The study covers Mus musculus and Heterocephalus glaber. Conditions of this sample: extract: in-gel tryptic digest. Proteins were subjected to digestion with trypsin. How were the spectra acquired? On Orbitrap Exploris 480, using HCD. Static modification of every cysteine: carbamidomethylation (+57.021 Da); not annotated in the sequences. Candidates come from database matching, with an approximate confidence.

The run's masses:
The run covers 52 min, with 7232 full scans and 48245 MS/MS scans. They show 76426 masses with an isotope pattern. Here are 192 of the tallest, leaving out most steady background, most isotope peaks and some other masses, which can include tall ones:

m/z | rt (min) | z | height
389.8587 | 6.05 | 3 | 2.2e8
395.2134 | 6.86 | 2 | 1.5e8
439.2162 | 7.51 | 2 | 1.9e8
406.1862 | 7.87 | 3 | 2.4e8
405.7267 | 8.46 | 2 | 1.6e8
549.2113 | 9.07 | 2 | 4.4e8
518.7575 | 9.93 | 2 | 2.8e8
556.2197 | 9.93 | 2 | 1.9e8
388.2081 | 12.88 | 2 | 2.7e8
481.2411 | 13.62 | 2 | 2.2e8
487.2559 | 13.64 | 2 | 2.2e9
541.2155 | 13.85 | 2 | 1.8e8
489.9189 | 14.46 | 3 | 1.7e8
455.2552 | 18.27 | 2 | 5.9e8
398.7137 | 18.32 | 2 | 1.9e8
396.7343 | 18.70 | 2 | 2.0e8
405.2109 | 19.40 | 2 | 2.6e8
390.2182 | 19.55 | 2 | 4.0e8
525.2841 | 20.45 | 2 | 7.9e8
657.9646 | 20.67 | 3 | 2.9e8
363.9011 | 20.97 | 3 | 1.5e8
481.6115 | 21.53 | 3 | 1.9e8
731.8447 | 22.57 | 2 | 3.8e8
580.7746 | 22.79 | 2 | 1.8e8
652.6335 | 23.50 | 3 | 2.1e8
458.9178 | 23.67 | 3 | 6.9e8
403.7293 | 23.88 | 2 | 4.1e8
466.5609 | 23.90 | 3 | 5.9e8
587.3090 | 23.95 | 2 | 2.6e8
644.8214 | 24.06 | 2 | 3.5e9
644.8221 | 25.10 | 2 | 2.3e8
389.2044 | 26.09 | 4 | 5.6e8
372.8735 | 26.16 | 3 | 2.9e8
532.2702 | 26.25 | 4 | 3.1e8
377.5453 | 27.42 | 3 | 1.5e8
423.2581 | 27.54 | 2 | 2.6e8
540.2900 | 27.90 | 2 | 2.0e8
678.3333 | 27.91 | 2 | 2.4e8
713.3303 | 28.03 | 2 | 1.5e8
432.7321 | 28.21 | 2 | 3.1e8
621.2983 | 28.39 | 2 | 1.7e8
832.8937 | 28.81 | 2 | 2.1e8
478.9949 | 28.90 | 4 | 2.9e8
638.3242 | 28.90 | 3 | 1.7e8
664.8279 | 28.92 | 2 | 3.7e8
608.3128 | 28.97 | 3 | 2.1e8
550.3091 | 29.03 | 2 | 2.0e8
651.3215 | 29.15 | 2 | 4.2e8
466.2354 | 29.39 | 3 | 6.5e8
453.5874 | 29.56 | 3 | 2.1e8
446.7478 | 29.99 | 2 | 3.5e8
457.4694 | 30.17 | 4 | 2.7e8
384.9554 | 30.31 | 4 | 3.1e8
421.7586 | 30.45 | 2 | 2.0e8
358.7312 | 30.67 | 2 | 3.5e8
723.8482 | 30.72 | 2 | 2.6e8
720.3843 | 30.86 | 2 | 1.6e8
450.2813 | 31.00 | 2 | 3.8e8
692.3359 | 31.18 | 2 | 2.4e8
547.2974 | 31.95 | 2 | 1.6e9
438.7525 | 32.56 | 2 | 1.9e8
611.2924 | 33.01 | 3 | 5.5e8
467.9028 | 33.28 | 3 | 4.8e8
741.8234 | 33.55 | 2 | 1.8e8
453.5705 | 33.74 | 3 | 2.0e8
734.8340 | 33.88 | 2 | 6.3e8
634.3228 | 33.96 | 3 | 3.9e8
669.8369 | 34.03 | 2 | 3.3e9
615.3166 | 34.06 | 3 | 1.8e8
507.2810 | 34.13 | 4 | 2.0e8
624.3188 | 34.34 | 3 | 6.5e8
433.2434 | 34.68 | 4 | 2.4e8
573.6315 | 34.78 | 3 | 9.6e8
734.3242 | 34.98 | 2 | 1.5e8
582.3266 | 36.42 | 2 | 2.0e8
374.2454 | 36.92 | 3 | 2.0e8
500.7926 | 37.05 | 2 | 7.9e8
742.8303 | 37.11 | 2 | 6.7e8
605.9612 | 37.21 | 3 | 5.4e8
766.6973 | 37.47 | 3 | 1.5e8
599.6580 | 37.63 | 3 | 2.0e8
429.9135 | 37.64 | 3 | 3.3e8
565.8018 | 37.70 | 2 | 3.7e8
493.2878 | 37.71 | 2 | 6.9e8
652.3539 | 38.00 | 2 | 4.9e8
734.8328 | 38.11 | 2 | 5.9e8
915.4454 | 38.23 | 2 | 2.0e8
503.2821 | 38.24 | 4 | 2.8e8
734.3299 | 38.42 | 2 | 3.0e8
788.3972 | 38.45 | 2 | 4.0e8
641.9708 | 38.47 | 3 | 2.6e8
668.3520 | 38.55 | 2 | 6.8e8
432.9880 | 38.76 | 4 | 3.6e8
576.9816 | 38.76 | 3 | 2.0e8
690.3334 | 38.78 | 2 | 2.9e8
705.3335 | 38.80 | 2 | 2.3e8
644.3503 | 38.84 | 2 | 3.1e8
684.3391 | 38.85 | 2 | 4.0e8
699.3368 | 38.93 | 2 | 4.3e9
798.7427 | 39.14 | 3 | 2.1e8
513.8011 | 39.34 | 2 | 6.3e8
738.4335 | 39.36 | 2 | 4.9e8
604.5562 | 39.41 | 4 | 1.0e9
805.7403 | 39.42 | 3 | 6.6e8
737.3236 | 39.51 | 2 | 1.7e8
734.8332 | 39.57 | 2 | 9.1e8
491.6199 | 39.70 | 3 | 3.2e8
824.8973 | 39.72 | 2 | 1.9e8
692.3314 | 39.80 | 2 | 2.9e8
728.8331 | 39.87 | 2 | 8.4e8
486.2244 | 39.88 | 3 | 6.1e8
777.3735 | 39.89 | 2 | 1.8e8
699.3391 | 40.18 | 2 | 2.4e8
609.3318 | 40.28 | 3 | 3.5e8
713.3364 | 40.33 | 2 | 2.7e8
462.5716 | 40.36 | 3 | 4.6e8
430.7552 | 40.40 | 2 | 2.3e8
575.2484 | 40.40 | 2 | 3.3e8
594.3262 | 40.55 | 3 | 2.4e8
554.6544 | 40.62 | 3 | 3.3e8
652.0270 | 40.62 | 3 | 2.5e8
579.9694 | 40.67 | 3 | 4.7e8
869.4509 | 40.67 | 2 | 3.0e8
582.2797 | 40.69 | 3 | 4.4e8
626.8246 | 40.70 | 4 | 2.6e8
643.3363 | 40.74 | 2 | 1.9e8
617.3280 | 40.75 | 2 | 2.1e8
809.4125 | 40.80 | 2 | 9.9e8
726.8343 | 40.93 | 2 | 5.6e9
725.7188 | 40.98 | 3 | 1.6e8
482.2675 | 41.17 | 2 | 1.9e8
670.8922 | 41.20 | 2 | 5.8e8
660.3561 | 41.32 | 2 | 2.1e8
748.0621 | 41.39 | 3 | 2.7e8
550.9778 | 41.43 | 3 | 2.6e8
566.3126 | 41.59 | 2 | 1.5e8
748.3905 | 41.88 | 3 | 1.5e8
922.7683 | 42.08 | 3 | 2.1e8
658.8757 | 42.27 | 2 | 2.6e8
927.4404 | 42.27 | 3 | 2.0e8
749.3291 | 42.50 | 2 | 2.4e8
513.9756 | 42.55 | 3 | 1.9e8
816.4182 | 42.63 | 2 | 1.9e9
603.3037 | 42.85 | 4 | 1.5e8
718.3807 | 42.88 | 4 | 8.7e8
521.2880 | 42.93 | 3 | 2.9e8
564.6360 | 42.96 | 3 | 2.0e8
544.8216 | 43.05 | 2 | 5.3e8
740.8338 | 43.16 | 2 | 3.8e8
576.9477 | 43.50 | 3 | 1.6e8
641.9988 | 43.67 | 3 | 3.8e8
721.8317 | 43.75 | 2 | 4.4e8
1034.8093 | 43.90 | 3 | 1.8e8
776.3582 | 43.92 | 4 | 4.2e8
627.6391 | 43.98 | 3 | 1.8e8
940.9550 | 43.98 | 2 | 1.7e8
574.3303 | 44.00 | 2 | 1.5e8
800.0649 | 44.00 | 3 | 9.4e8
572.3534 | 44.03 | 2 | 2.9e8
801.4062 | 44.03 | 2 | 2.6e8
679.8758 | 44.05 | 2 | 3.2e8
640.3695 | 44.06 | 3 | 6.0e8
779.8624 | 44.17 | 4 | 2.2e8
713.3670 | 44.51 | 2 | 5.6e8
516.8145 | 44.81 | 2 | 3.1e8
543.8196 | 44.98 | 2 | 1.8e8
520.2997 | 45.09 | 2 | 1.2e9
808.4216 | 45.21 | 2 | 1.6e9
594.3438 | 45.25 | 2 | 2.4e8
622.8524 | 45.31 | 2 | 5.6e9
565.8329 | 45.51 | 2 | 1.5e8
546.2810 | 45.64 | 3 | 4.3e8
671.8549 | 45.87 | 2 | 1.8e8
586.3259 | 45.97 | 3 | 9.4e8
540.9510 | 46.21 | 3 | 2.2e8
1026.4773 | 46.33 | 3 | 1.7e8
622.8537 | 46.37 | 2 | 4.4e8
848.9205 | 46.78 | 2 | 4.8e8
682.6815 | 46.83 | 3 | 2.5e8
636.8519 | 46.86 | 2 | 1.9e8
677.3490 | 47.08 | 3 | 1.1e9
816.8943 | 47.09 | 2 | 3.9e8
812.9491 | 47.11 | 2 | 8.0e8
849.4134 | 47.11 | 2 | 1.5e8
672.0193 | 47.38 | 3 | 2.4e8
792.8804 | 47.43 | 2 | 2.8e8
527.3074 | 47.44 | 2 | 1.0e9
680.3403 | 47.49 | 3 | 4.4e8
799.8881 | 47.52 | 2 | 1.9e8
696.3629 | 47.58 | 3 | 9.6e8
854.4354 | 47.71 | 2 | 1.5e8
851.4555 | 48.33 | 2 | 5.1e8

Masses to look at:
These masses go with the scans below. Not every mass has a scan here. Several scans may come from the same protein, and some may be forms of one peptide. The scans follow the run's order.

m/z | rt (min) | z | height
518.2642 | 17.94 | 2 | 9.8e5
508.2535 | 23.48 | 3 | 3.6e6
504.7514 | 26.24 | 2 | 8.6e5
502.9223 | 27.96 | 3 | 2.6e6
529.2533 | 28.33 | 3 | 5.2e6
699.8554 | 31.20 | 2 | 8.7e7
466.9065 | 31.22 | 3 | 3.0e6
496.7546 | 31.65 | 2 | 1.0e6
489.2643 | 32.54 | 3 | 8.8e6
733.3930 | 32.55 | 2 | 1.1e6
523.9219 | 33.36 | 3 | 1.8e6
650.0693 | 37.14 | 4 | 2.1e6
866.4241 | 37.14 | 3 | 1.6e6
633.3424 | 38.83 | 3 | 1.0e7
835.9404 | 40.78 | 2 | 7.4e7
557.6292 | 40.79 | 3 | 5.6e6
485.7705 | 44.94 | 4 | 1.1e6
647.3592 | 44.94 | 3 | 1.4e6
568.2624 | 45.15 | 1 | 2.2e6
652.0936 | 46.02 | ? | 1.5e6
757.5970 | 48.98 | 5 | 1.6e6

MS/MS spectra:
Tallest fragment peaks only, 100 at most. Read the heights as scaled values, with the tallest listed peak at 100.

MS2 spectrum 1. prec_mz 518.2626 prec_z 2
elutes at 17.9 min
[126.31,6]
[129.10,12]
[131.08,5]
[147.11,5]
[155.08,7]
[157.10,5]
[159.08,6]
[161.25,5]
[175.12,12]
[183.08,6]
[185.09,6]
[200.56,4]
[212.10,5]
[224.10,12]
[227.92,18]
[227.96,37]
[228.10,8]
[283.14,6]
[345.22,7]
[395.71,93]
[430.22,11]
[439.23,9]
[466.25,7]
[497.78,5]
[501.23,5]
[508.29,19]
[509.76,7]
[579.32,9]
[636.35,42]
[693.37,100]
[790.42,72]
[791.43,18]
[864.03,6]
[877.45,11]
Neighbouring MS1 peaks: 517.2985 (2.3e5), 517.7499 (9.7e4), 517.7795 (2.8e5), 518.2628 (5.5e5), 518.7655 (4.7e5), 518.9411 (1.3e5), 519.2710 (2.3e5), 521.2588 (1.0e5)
Assigned peaks: 693.37 is y7+ | 395.71 is y8++ | 790.42 is y8+ | 636.35 is y6+ | 508.29 is y4+ | 175.12 is y1+ | 877.45 is y9+ | 430.22 is y9-H2O++ | 579.32 is y5+ | 439.23 is y9++ | 228.10 is b3-H2O+ | 345.22 is y3+ | 155.08 is int. PG | 185.09 is int. SP | 159.08 is b2+ | 283.14 is int. PGGA | 212.10 is int. PGG | 131.08 is a2+ | 157.10 is int. SP-CO
Candidate sequences:
* ASSPGGAYVAR - 0.90

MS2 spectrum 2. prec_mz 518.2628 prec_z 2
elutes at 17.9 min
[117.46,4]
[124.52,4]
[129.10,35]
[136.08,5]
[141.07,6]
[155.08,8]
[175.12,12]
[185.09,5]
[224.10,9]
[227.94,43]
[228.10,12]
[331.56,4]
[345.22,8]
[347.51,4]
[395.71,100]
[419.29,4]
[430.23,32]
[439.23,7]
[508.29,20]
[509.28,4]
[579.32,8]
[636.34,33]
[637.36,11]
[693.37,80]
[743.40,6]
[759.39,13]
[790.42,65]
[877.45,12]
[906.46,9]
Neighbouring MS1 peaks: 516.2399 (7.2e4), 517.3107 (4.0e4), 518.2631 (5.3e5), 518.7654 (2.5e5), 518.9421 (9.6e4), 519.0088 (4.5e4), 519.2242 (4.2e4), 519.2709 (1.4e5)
Same precursor as scan 1 and at about the same time. Shared peaks include scan 1's y4+, y5+, y6+, y7+, y8+, y8++, y9+ and y9++.
Assigned peaks: 395.71 is y8++ | 693.37 is y7+ | 790.42 is y8+ | 636.34 is y6+ | 430.23 is y9-H2O++ | 508.29 is y4+ | 175.12 is y1+ | 877.45 is y9+ | 228.10 is b3-H2O+ | 345.22 is y3+ | 155.08 is int. PG | 579.32 is y5+ | 439.23 is y9++ | 141.07 is b2-H2O+ | 185.09 is int. SP | 136.08 is imm. Y
Candidate sequences:
* ASSPGGAYVAR - 0.90

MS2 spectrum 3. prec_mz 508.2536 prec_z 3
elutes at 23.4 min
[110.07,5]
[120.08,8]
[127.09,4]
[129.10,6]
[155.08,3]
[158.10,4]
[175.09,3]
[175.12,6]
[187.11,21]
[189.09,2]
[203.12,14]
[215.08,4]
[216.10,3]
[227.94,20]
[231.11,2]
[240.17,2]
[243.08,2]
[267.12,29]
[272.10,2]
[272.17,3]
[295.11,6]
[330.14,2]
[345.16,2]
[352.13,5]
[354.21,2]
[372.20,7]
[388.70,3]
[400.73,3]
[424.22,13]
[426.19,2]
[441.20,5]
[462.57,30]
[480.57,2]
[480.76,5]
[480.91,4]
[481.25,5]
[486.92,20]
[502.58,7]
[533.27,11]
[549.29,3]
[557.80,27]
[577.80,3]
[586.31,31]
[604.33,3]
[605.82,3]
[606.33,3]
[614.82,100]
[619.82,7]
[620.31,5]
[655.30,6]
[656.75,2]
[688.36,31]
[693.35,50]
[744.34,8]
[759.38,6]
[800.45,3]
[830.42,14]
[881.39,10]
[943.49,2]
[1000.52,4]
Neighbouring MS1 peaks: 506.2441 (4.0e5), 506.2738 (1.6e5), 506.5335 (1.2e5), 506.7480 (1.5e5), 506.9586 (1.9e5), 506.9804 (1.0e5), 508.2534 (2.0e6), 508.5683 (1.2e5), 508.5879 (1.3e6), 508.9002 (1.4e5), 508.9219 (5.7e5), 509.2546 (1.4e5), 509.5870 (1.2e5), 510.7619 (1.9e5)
Assigned peaks: 614.82 is y13++ | 586.31 is y12++ | 688.36 is y14++ | 267.12 is a2+ | 557.80 is y11++ | 486.92 is prec-CH4SO+++ | 830.42 is y8-NH3+ | 424.22 is y8++ | 533.27 is y5+ | 120.08 is imm. F | 502.58 is prec-NH3+++ | 759.38 is y7-NH3+ | 295.11 is b2+ | 175.12 is y1+ | 480.76 is y9++ | 352.13 is b3+ | 1000.52 is y10-NH3+ | 127.09 is int. GP-CO | 388.70 is y7++ | 549.29 is y11-NH3++ | 577.80 is y12-NH3++ | 605.82 is y13-H2O++ | 155.08 is int. GP | 231.11 is b2-CH4SO+ | 345.16 is b4-CH4SO+
Candidate sequences:
* M(+15.99)FGGPGIASRPSSSR - 0.99

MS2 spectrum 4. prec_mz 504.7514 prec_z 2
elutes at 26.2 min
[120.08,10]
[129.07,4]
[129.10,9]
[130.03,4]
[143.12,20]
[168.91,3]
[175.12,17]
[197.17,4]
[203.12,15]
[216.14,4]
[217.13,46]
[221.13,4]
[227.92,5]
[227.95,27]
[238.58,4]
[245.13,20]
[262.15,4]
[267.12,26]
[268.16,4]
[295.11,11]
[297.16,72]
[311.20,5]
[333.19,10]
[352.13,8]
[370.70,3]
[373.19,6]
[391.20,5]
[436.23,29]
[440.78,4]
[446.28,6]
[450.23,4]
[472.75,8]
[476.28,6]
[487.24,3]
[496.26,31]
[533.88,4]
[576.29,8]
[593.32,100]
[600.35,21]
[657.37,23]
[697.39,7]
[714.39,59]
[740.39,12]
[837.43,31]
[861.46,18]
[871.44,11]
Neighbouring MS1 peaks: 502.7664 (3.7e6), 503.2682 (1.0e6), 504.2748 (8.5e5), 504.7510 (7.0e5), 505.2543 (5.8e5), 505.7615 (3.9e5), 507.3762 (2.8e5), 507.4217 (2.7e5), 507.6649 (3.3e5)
Against scan 3, the neutral mass is about 514.25 Da lighter. The peaks in common include scan 3's b2+, b3+ and y1+.
Assigned peaks: 714.39 is y8+ | 267.12 is a2+ | 657.37 is y7+ | 600.35 is y6+ | 245.13 is y2-NH3+ | 861.46 is y9+ | 175.12 is y1+ | 295.11 is b2+ | 120.08 is imm. F | 333.19 is y3+ | 472.75 is prec-CH4SO++ | 352.13 is b3+ | 446.28 is y4+ | 262.15 is y2+
Candidate sequences:
* M(+15.99)FGGPGIASR - 0.99

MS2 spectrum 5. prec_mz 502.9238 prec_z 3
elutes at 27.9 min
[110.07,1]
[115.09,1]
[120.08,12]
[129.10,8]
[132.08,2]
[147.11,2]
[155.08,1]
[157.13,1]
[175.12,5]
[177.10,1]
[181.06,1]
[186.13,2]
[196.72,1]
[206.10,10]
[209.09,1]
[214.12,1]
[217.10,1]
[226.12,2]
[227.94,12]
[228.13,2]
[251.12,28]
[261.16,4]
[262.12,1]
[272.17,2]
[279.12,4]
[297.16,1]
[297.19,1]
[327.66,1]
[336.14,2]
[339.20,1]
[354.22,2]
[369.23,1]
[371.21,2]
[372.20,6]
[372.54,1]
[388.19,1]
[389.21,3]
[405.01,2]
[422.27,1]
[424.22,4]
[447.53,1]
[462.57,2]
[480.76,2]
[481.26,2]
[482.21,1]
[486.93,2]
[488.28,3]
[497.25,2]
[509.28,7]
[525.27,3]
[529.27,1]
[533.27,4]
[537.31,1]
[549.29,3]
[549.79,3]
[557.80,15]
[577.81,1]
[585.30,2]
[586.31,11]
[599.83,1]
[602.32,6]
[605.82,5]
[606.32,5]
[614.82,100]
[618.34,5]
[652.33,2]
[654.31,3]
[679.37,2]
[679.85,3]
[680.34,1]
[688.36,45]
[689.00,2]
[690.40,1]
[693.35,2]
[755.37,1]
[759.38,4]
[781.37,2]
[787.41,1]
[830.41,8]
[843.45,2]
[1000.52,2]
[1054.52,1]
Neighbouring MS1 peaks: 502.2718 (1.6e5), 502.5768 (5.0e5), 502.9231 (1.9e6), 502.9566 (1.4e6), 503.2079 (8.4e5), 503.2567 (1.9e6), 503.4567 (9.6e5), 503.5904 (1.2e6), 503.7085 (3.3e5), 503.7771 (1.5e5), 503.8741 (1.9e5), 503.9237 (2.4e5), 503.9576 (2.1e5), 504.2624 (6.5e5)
Against scan 3, the neutral mass is about 15.99 Da lighter. Recurring here: scan 3's y1+, y5+, y8++, y9++, y11++, y12++, y13++ and y14++. Moved by the same mass: that scan's b2+ to 279.12, b3+ to 336.14.
Assigned peaks: 614.82 is y13++ | 688.36 is y14++ | 251.12 is a2+ | 557.80 is y11++ | 120.08 is imm. F | 586.31 is y12++ | 830.41 is y8-NH3+ | 509.28 is y10++ | 175.12 is y1+ | 606.32 is y13-NH3++ | 605.82 is y13-H2O++ | 759.38 is y7-NH3+ | 533.27 is y5+ | 424.22 is y8++ | 279.12 is b2+ | 549.79 is y11-NH3++ 13C | 549.29 is y11-NH3++ | 1000.52 is y10-NH3+ | 481.26 is y9++ 13C | 480.76 is y9++ | 336.14 is b3+ | 155.08 is int. GP | 1054.52 is b11-NH3+ | 262.12 is int. FGG
Candidate sequences:
* MFGGPGIASRPSSSR - 0.99

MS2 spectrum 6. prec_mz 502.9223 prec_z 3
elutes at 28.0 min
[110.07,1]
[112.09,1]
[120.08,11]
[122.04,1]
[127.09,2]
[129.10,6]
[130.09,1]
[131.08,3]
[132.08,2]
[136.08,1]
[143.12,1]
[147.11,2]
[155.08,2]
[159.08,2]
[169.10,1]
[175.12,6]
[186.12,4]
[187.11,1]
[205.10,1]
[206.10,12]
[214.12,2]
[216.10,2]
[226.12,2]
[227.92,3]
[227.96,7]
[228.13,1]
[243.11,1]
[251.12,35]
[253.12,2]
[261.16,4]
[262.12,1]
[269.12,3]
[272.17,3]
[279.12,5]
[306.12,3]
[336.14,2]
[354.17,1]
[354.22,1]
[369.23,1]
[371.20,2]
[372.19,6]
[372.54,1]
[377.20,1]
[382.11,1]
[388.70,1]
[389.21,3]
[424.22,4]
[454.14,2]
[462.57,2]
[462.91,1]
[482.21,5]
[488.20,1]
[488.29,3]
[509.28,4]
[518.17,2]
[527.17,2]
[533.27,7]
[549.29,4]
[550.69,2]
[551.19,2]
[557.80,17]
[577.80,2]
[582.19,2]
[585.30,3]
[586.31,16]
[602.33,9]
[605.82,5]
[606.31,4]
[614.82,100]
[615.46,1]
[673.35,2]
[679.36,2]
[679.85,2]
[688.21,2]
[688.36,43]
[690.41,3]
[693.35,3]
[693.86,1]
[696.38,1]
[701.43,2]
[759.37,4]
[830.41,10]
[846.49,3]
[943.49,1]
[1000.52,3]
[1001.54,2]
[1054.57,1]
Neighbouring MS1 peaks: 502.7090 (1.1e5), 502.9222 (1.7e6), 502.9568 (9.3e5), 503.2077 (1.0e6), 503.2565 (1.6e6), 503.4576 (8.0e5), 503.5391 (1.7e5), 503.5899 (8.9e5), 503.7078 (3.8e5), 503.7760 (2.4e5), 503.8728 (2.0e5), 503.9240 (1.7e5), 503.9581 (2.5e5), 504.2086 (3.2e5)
Same precursor as scan 5 and at about the same time. Recurring here: that scan's y1+, y5+, y8++, y10++, y11++, y12++, y13++ and y14++.
Assigned peaks: 614.82 is y13++ | 688.36 is y14++ | 251.12 is a2+ | 557.80 is y11++ | 586.31 is y12++ | 120.08 is imm. F | 830.41 is y8-NH3+ | 533.27 is y5+ | 175.12 is y1+ | 605.82 is y13-H2O++ | 279.12 is b2+ | 606.31 is y13-NH3++ | 424.22 is y8++ | 549.29 is y11-NH3++ | 509.28 is y10++ | 759.37 is y7-NH3+ | 269.12 is int. GGPG | 1000.52 is y10-NH3+ | 131.08 is int. AS-CO | 679.85 is y14-NH3++ | 679.36 is y14-H2O++ | 155.08 is int. GP | 159.08 is int. AS | 577.80 is y12-NH3++ | 336.14 is b3+ | 127.09 is int. GP-CO | 262.12 is int. FGG | 112.09 is imm. R-NH3 | 388.70 is y7++
Candidate sequences:
* MFGGPGIASRPSSSR - 0.99

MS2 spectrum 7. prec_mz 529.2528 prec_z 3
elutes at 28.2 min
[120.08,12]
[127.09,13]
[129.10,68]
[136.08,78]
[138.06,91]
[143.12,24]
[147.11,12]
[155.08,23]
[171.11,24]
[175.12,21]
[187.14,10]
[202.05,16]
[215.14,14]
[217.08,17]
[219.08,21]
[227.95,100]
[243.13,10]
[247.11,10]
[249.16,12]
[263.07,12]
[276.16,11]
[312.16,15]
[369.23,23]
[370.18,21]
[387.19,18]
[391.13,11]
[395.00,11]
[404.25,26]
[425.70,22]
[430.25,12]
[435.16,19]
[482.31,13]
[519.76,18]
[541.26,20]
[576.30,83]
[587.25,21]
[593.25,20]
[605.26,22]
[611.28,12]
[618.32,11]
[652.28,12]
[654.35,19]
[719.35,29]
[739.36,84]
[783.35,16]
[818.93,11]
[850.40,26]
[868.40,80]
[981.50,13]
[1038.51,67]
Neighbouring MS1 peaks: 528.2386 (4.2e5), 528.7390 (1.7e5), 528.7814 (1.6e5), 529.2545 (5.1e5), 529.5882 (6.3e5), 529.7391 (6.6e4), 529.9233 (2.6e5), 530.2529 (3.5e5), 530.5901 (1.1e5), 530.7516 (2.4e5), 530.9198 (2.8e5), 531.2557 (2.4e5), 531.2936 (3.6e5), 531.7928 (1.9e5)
Assigned peaks: 739.36 is y6+ | 576.30 is y5+ | 868.40 is y7+ | 136.08 is imm. Y | 129.10 is y1-H2O+ | 1038.51 is y9+ | 850.40 is y7-H2O+ | 404.25 is y3+ | 171.11 is int. LG | 143.12 is int. LG-CO | 155.08 is b2-CH4SO+ | 605.26 is b6+ | 425.70 is y7-H2O++ | 587.25 is b6-H2O+ | 370.18 is y6++ | 219.08 is b2+ | 541.26 is b6-CH4SO+ | 654.35 is b7-CH4SO+ | 435.16 is b4+ | 387.19 is int. DTLG | 519.76 is y9++ | 217.08 is int. DT | 215.14 is int. TL | 981.50 is y8+ | 263.07 is int. M(+15.99)D | 147.11 is y1+ | 276.16 is y2+ | 618.32 is y11-NH3++ | 187.14 is int. TL-CO
Candidate sequences:
* AM(+15.99)DTLGIEYGDKEK - 0.99

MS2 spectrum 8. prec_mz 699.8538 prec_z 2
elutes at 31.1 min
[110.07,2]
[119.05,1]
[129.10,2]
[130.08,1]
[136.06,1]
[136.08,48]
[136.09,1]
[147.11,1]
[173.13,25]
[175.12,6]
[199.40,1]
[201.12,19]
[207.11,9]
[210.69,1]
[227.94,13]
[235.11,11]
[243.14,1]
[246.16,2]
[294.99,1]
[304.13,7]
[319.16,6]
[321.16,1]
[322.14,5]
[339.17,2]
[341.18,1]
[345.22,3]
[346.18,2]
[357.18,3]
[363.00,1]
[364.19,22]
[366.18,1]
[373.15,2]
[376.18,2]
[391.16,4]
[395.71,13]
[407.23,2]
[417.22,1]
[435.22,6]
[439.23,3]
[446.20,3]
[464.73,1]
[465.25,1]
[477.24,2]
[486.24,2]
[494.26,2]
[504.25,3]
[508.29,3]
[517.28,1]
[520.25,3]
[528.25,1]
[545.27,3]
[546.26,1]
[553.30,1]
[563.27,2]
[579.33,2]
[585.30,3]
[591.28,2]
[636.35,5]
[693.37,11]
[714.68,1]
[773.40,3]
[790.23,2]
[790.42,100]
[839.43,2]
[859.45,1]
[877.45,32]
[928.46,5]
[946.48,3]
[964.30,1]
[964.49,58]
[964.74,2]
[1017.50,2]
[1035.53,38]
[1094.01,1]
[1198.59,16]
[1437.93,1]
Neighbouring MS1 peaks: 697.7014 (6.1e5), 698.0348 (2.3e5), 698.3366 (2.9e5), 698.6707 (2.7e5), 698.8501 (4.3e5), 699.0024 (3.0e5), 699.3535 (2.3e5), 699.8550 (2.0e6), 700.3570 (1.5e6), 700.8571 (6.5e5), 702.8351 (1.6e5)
Relative to scan 2, this peptide measures about 363.18 Da heavier. Shared peaks include scan 2's y4+, y5+, y6+, y7+, y8+, y8++, y9+ and y9++.
Assigned peaks: 790.42 is y8+ | 964.49 is y10+ | 136.08 is imm. Y | 1035.53 is y11+ | 877.45 is y9+ | 173.13 is a2+ | 364.19 is b3+ | 201.12 is b2+ | 1198.59 is y12+ | 395.71 is y8++ | 235.11 is int. YA | 693.37 is y7+ | 207.11 is int. YA-CO | 304.13 is int. YAS-H2O | 435.22 is b4+ | 175.12 is y1+ | 636.35 is y6+ | 322.14 is int. YAS | 446.20 is int. PGGAY | 545.27 is int. PGGAYV | 508.29 is y4+ | 773.40 is y8-NH3+ | 504.25 is b5-H2O+ | 345.22 is y3+ | 946.48 is y10-H2O+ | 439.23 is y9++ | 1017.50 is y11-H2O+ | 346.18 is b3-H2O+ | 246.16 is y2+ | 591.28 is b6-H2O+ | 579.33 is y5+ | 407.23 is a4+ | 859.45 is y9-H2O+ | 417.22 is b4-H2O+
Candidate sequences:
* SLYASSPGGAYVAR - 0.99

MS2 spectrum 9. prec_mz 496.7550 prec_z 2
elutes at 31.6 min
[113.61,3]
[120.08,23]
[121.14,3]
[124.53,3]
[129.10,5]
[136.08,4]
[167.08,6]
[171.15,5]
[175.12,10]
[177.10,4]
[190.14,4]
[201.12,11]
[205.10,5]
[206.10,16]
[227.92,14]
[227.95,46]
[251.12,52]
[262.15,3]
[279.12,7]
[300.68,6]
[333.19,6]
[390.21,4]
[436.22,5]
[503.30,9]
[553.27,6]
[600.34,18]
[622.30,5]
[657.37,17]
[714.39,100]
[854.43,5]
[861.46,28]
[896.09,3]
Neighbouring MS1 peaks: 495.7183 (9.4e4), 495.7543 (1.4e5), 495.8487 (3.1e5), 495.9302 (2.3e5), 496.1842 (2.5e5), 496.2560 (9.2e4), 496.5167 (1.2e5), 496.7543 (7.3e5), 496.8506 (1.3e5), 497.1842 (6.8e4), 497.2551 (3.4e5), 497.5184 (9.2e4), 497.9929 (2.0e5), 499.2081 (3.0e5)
Against scan 4, this peptide measures about 15.99 Da lighter. Recurring here: that scan's y1+, y2+, y3+, y6+, y7+, y8+ and y9+. Moved by the same mass: that scan's b2+ to 279.12.
Assigned peaks: 714.39 is y8+ | 251.12 is a2+ | 861.46 is y9+ | 120.08 is imm. F | 600.34 is y6+ | 657.37 is y7+ | 175.12 is y1+ | 503.30 is y5+ | 279.12 is b2+ | 333.19 is y3+ | 300.68 is y6++ | 262.15 is y2+
Candidate sequences:
* MFGGPGIASR - 0.99

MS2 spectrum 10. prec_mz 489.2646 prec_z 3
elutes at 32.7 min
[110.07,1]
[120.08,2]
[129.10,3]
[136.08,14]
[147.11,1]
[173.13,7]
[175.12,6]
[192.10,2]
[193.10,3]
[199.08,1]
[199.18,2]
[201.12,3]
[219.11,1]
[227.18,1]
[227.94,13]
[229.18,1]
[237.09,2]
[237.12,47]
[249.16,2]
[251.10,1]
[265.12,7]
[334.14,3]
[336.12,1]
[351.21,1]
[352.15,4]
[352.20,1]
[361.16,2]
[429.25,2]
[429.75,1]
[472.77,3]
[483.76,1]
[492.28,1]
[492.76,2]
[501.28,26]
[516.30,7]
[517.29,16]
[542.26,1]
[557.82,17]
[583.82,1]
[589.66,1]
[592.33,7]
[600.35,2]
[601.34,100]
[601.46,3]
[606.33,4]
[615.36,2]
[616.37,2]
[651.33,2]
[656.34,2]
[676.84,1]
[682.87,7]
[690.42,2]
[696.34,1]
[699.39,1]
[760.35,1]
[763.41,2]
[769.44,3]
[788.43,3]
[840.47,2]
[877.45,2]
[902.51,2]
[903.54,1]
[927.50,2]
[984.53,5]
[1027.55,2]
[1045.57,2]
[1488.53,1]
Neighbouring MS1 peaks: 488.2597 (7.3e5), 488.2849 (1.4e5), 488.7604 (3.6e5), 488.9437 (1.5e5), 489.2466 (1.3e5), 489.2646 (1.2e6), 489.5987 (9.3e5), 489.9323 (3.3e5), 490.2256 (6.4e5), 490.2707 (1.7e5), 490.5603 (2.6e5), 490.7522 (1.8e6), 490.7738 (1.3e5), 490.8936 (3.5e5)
Assigned peaks: 601.34 is y12++ | 237.12 is a2+ | 501.28 is y10++ | 557.82 is y11++ | 136.08 is imm. Y | 682.87 is y13++ | 592.33 is y12-H2O++ | 265.12 is b2+ | 173.13 is int. SL-CO | 175.12 is y1+ | 984.53 is y10-NH3+ | 352.15 is b3+ | 769.44 is y7-NH3+ | 472.77 is y9++ | 201.12 is int. SL | 334.14 is b3-H2O+ | 656.34 is y6-NH3+ | 927.50 is y9-NH3+ | 840.47 is y8-NH3+ | 492.76 is y10-NH3++ | 429.25 is y8++ | 492.28 is y10-H2O++
Candidate sequences:
* TYSLGSALRPSASR - 0.99

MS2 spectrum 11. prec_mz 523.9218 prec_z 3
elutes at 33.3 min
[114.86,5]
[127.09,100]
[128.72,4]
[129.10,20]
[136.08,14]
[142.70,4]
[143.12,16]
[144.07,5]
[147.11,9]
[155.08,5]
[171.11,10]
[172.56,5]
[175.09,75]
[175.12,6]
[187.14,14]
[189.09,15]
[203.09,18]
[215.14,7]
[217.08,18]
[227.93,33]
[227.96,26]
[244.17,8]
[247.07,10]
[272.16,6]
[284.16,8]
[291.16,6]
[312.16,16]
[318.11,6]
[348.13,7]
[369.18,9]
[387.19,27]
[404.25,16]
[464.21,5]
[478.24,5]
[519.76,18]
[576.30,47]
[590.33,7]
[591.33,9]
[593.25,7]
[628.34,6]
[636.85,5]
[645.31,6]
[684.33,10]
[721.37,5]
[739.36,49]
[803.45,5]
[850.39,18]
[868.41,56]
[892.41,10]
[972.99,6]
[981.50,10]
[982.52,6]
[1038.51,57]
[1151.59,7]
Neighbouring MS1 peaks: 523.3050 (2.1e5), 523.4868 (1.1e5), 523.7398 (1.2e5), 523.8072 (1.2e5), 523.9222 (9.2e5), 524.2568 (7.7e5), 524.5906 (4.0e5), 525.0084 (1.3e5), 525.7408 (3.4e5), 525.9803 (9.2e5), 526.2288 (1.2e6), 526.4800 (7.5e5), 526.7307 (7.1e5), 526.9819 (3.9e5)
Against scan 7, this peptide measures about 15.99 Da lighter. The peaks in common include scan 7's y1+, y3+, y5+, y6+, y7+, y8+, y9+ and y9++. Shifted by that mass: that scan's b2+ to 203.09.
Assigned peaks: 175.09 is a2+ | 1038.51 is y9+ | 868.41 is y7+ | 739.36 is y6+ | 576.30 is y5+ | 387.19 is int. DTLG | 129.10 is y1-H2O+ | 850.39 is y7-H2O+ | 519.76 is y9++ | 217.08 is int. DT | 203.09 is b2+ | 143.12 is int. LG-CO | 404.25 is y3+ | 189.09 is int. DT-CO | 187.14 is int. TL-CO | 136.08 is imm. Y | 684.33 is y12++ | 981.50 is y8+ | 247.07 is int. MD | 171.11 is int. LG | 147.11 is y1+ | 215.14 is int. TL | 1151.59 is y10+ | 348.13 is int. MDT | 318.11 is b3+
Candidate sequences:
* AMDTLGIEYGDKEK - 0.99

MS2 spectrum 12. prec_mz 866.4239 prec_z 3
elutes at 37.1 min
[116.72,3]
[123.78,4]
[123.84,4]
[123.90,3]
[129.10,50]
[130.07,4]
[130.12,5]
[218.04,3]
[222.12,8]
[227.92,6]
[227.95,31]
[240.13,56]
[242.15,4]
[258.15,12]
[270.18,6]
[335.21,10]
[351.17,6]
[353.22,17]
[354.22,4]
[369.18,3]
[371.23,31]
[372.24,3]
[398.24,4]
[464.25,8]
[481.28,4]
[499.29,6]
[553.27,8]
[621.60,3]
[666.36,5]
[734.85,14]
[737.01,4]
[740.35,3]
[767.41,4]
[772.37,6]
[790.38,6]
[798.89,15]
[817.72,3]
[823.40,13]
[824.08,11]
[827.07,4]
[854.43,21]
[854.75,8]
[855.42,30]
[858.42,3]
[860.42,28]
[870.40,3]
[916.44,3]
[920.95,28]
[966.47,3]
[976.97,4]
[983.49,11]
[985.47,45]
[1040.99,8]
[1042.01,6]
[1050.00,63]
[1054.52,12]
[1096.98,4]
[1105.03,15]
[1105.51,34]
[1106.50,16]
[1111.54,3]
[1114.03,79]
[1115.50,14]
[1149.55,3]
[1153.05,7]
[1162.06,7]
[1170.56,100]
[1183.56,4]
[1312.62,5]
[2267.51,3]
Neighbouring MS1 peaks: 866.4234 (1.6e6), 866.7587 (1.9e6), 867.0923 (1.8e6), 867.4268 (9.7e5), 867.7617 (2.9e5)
Assigned peaks: 1170.56 is y19++ | 1114.03 is y18++ | 1050.00 is y17++ | 240.13 is b2-H2O+ | 985.47 is y16++ | 1105.51 is y18-NH3++ | 371.23 is b3+ | 855.42 is y14++ | 920.95 is y15++ | 860.42 is prec-H2O+++ | 854.43 is y7+ | 353.22 is b3-H2O+ | 798.89 is y13++ | 1105.03 is y18-H2O++ | 734.85 is y12++ | 258.15 is b2+ | 1054.52 is y9+ | 983.49 is y8+ | 553.27 is y4+ | 1040.99 is y17-H2O++ | 1162.06 is y19-NH3++ | 772.37 is b12++ | 499.29 is b4+ | 790.38 is y13-NH3++ | 1312.62 is y11+ | 666.36 is y5+ | 976.97 is y16-NH3++ | 1183.56 is y10+ | 767.41 is y6+ | 242.15 is int. LQ | 481.28 is b4-H2O+ | 966.47 is b16++ | 870.40 is b7-H2O+ | 1111.54 is b9-H2O+ | 740.35 is b6-NH3+
Candidate sequences:
* EKLQEEMLQREEAESTLQSYR - 0.99

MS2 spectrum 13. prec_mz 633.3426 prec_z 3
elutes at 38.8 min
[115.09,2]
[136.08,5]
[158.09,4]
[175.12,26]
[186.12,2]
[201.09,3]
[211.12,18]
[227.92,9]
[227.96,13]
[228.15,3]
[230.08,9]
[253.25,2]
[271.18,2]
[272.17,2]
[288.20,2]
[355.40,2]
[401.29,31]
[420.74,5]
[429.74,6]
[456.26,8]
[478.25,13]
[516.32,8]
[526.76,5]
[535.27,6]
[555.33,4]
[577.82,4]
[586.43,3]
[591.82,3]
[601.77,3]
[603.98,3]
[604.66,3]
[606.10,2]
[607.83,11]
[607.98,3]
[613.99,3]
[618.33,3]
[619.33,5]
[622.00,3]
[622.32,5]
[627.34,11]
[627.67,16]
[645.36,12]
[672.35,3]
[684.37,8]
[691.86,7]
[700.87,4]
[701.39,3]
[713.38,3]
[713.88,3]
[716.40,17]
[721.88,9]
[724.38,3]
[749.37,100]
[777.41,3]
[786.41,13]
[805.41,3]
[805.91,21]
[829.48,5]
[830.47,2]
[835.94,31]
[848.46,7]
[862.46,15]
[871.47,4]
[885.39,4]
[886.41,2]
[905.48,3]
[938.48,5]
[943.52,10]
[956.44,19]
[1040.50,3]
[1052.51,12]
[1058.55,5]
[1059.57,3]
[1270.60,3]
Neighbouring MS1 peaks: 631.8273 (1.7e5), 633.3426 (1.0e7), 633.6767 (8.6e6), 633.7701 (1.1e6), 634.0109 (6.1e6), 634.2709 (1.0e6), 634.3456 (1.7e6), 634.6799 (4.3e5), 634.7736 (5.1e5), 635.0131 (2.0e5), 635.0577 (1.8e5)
Assigned peaks: 749.37 is b13++ | 401.29 is y3+ | 835.94 is y14++ | 175.12 is y1+ | 805.91 is b14++ | 211.12 is b2-NH3+ | 716.40 is y6+ | 627.67 is prec-NH3+++ | 862.46 is b15++ | 478.25 is b8++ | 786.41 is y13++ | 1052.51 is b9-NH3+ | 645.36 is y5+ | 627.34 is b11++ | 607.83 is y10++ | 943.52 is y8+ | 721.88 is y12++ | 684.37 is b6+ | 516.32 is y4+ | 456.26 is b4+ | 691.86 is b12++ | 535.27 is b9++ | 938.48 is b8-NH3+ | 420.74 is b7++ | 526.76 is b9-NH3++ | 829.48 is y7+ | 1058.55 is y9+ | 158.09 is y1-NH3+ | 555.33 is b5+ | 228.15 is b2+ | 672.35 is y11++ | 713.88 is y12-NH3++ 13C | 905.48 is y15-NH3++ | 618.33 is b11-H2O++ | 713.38 is y12-NH3++ | 777.41 is y13-H2O++ | 591.82 is b10++ | 201.09 is int. AE | 271.18 is y2-NH3+ | 288.20 is y2+
Candidate sequences:
* ARVEVERDNLAEDILR - 0.99

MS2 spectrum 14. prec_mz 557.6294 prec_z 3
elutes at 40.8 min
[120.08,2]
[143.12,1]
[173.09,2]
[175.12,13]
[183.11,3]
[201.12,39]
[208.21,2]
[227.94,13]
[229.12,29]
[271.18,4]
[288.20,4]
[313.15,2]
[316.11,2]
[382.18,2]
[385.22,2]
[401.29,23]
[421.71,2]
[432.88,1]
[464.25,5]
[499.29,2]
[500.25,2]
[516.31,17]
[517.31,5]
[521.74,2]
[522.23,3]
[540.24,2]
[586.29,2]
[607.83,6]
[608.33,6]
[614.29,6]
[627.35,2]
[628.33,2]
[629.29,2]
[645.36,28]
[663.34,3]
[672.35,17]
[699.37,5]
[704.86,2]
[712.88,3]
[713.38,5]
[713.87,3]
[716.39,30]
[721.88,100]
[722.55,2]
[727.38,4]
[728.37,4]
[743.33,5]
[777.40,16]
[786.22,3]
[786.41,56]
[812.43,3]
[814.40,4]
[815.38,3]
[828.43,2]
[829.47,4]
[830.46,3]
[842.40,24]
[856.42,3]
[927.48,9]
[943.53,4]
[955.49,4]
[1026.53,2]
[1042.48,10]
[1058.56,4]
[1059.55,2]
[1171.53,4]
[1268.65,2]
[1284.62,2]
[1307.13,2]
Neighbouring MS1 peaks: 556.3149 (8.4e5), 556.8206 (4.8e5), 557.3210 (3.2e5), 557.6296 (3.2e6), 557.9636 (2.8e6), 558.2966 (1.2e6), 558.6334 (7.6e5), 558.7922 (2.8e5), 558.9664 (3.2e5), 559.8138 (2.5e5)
Against scan 13, this peptide measures about 227.14 Da lighter. Shared peaks include scan 13's y6+, y7+, y8+, y9+, y10++, y11++, y12++ and y13++. Moved by the same mass, divided by the ion's charge: that scan's b4+ to 229.12 (b2+ here), b9++ to 421.71 (b7++ here).
Assigned peaks: 721.88 is y12++ | 786.41 is y13++ | 201.12 is a2+ | 716.39 is y6+ | 229.12 is b2+ | 645.36 is y5+ | 842.40 is b7+ | 401.29 is y3+ | 516.31 is y4+ | 672.35 is y11++ | 777.40 is y13-H2O++ | 175.12 is y1+ | 608.33 is y10++ 13C | 607.83 is y10++ | 699.37 is y6-NH3+ | 713.38 is y12-NH3++ | 829.47 is y7+ | 955.49 is b8+ | 271.18 is y2-NH3+ | 288.20 is y2+ | 943.53 is y8+ | 1058.56 is y9+ | 728.37 is b6+ | 712.88 is y12-H2O++ | 663.34 is y11-H2O++ | 627.35 is y5-H2O+ | 1026.53 is b9+ | 628.33 is y5-NH3+ | 500.25 is int. VERD | 385.22 is int. VER | 316.11 is int. AED | 421.71 is b7++ | 499.29 is y4-NH3+
Candidate sequences:
* VEVERDNLAEDILR - 0.99

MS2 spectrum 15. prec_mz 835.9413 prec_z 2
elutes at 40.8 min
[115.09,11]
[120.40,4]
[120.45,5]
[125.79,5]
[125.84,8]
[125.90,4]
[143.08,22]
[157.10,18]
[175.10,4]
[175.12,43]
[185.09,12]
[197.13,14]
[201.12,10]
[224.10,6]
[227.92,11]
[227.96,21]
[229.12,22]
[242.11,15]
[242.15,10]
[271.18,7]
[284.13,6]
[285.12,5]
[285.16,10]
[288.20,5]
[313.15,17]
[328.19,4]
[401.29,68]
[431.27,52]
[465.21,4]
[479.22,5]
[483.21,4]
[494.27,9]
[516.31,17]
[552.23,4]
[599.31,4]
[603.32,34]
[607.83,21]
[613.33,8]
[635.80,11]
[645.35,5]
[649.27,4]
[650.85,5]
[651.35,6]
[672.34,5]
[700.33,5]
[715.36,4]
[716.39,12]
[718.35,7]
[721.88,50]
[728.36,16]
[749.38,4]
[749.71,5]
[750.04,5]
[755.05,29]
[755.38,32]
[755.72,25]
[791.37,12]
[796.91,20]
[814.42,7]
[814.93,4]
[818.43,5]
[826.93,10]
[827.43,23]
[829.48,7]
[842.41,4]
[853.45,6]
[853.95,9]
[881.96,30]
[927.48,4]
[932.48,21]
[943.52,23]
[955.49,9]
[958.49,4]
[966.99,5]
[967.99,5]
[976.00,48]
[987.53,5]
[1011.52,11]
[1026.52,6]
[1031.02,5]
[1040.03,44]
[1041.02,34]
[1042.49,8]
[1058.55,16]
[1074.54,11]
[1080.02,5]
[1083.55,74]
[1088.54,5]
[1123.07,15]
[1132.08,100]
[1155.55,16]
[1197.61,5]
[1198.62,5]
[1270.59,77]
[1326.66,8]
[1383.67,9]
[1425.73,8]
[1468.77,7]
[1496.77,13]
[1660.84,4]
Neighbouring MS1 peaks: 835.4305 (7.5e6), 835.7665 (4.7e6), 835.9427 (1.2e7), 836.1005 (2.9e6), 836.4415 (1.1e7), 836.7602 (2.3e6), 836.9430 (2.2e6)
Same neutral mass as scan 14, in a different charge state and at about the same time. Shared peaks include that scan's y5+, y6+, y7+, y8+, y9+, y10++, y11++ and y12++.
Assigned peaks: 1270.59 is b11+ | 401.29 is y3+ | 721.88 is y12++ | 175.12 is y1+ | 827.43 is prec-NH3++ | 943.52 is y8+ | 229.12 is b2+ | 607.83 is y10++ | 516.31 is y4+ | 1155.55 is b10+ | 1058.55 is y9+ | 728.36 is b6+ | 1496.77 is b13+ | 716.39 is y6+ | 635.80 is b11++ | 826.93 is prec-H2O++ | 201.12 is a2+ | 1383.67 is b12+ | 955.49 is b8+ | 1425.73 is y12-NH3+ | 613.33 is b5+ | 1326.66 is y11-NH3+ | 829.48 is y7+ | 1468.77 is a13+ | 271.18 is y2-NH3+ | 1026.52 is b9+ | 1197.61 is y10-NH3+ | 645.35 is y5+ | 672.34 is y11++ | 288.20 is y2+ | 842.41 is b7+ | 599.31 is y10-NH3++ | 328.19 is b3+
Candidate sequences:
* VEVERDNLAEDILR - 0.99
Probable second peptide in the scan: AAVPSGASTGIYEALELRDGDKQR, charge 3, m/z 835.43; its peaks: 143.08 is b2+ | 242.15 is b3+ | 431.27 is y3+ | 603.32 is y5+ | 718.35 is y6+ | 987.53 is y8+

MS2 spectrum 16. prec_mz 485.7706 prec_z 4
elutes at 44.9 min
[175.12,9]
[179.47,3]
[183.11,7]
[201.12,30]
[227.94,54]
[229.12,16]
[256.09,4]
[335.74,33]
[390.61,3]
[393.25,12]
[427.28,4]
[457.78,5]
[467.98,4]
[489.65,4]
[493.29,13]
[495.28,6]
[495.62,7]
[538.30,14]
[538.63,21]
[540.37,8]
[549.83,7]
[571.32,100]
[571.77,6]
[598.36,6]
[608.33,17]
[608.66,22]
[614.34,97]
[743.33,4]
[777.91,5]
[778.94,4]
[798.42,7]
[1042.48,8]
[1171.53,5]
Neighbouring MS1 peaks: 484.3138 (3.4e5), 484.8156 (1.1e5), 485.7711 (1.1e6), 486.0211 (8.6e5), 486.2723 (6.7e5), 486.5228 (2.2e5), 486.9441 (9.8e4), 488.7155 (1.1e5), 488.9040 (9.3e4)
Assigned peaks: 571.32 is y14+++ | 614.34 is y15+++ | 335.74 is y5++ | 201.12 is a2+ | 538.63 is y13+++ 13C | 229.12 is b2+ | 538.30 is y13+++ | 493.29 is y8++ | 393.25 is y6++ | 175.12 is y1+ | 540.37 is y4-NH3+ | 495.62 is y12+++ 13C | 798.42 is y13-NH3++ | 549.83 is y9++ | 495.28 is y12+++ | 457.78 is y7++ | 427.28 is y3-NH3+
Candidate sequences:
* VEVERDNLAEDILRLR - 0.99

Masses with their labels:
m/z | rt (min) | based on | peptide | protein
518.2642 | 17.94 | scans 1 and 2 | ASSPGGAYVAR | Vim
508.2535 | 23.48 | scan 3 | M(+15.99)FGGPGIASRPSSSR | Vim
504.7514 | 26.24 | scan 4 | M(+15.99)FGGPGIASR | Vim
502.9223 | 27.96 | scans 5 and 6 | MFGGPGIASRPSSSR | Vim
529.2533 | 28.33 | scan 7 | AM(+15.99)DTLGIEYGDKEK | Gnao1
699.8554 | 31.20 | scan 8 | SLYASSPGGAYVAR | Vim
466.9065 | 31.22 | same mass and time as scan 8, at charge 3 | SLYASSPGGAYVAR | Vim
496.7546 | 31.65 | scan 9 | MFGGPGIASR | Vim
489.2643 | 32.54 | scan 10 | TYSLGSALRPSASR | Vim
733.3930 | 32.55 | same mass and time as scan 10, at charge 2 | TYSLGSALRPSASR | Vim
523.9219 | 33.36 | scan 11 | AMDTLGIEYGDKEK | Gnao1
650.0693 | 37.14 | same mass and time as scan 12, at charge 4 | EKLQEEMLQREEAESTLQSYR | Vim
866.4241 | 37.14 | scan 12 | EKLQEEMLQREEAESTLQSYR | Vim
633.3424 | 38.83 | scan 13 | ARVEVERDNLAEDILR | Vim
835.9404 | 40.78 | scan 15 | VEVERDNLAEDILR | Vim
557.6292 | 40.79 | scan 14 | VEVERDNLAEDILR | Vim
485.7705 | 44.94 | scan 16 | VEVERDNLAEDILRLR | Vim
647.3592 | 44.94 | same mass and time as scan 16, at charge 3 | VEVERDNLAEDILRLR | Vim
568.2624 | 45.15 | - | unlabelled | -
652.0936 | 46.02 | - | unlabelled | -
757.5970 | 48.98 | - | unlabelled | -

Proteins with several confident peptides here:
- Scans 1, 2, 3, 4, 5, 6, 8, 9, 10, 12, 13, 14, 15 and 16: 9 peptides of Vimentin (Vim, E3VX82, Heterocephalus glaber). These scans cover residues 14-28, 37-64 and 169-207 of its 466 residues.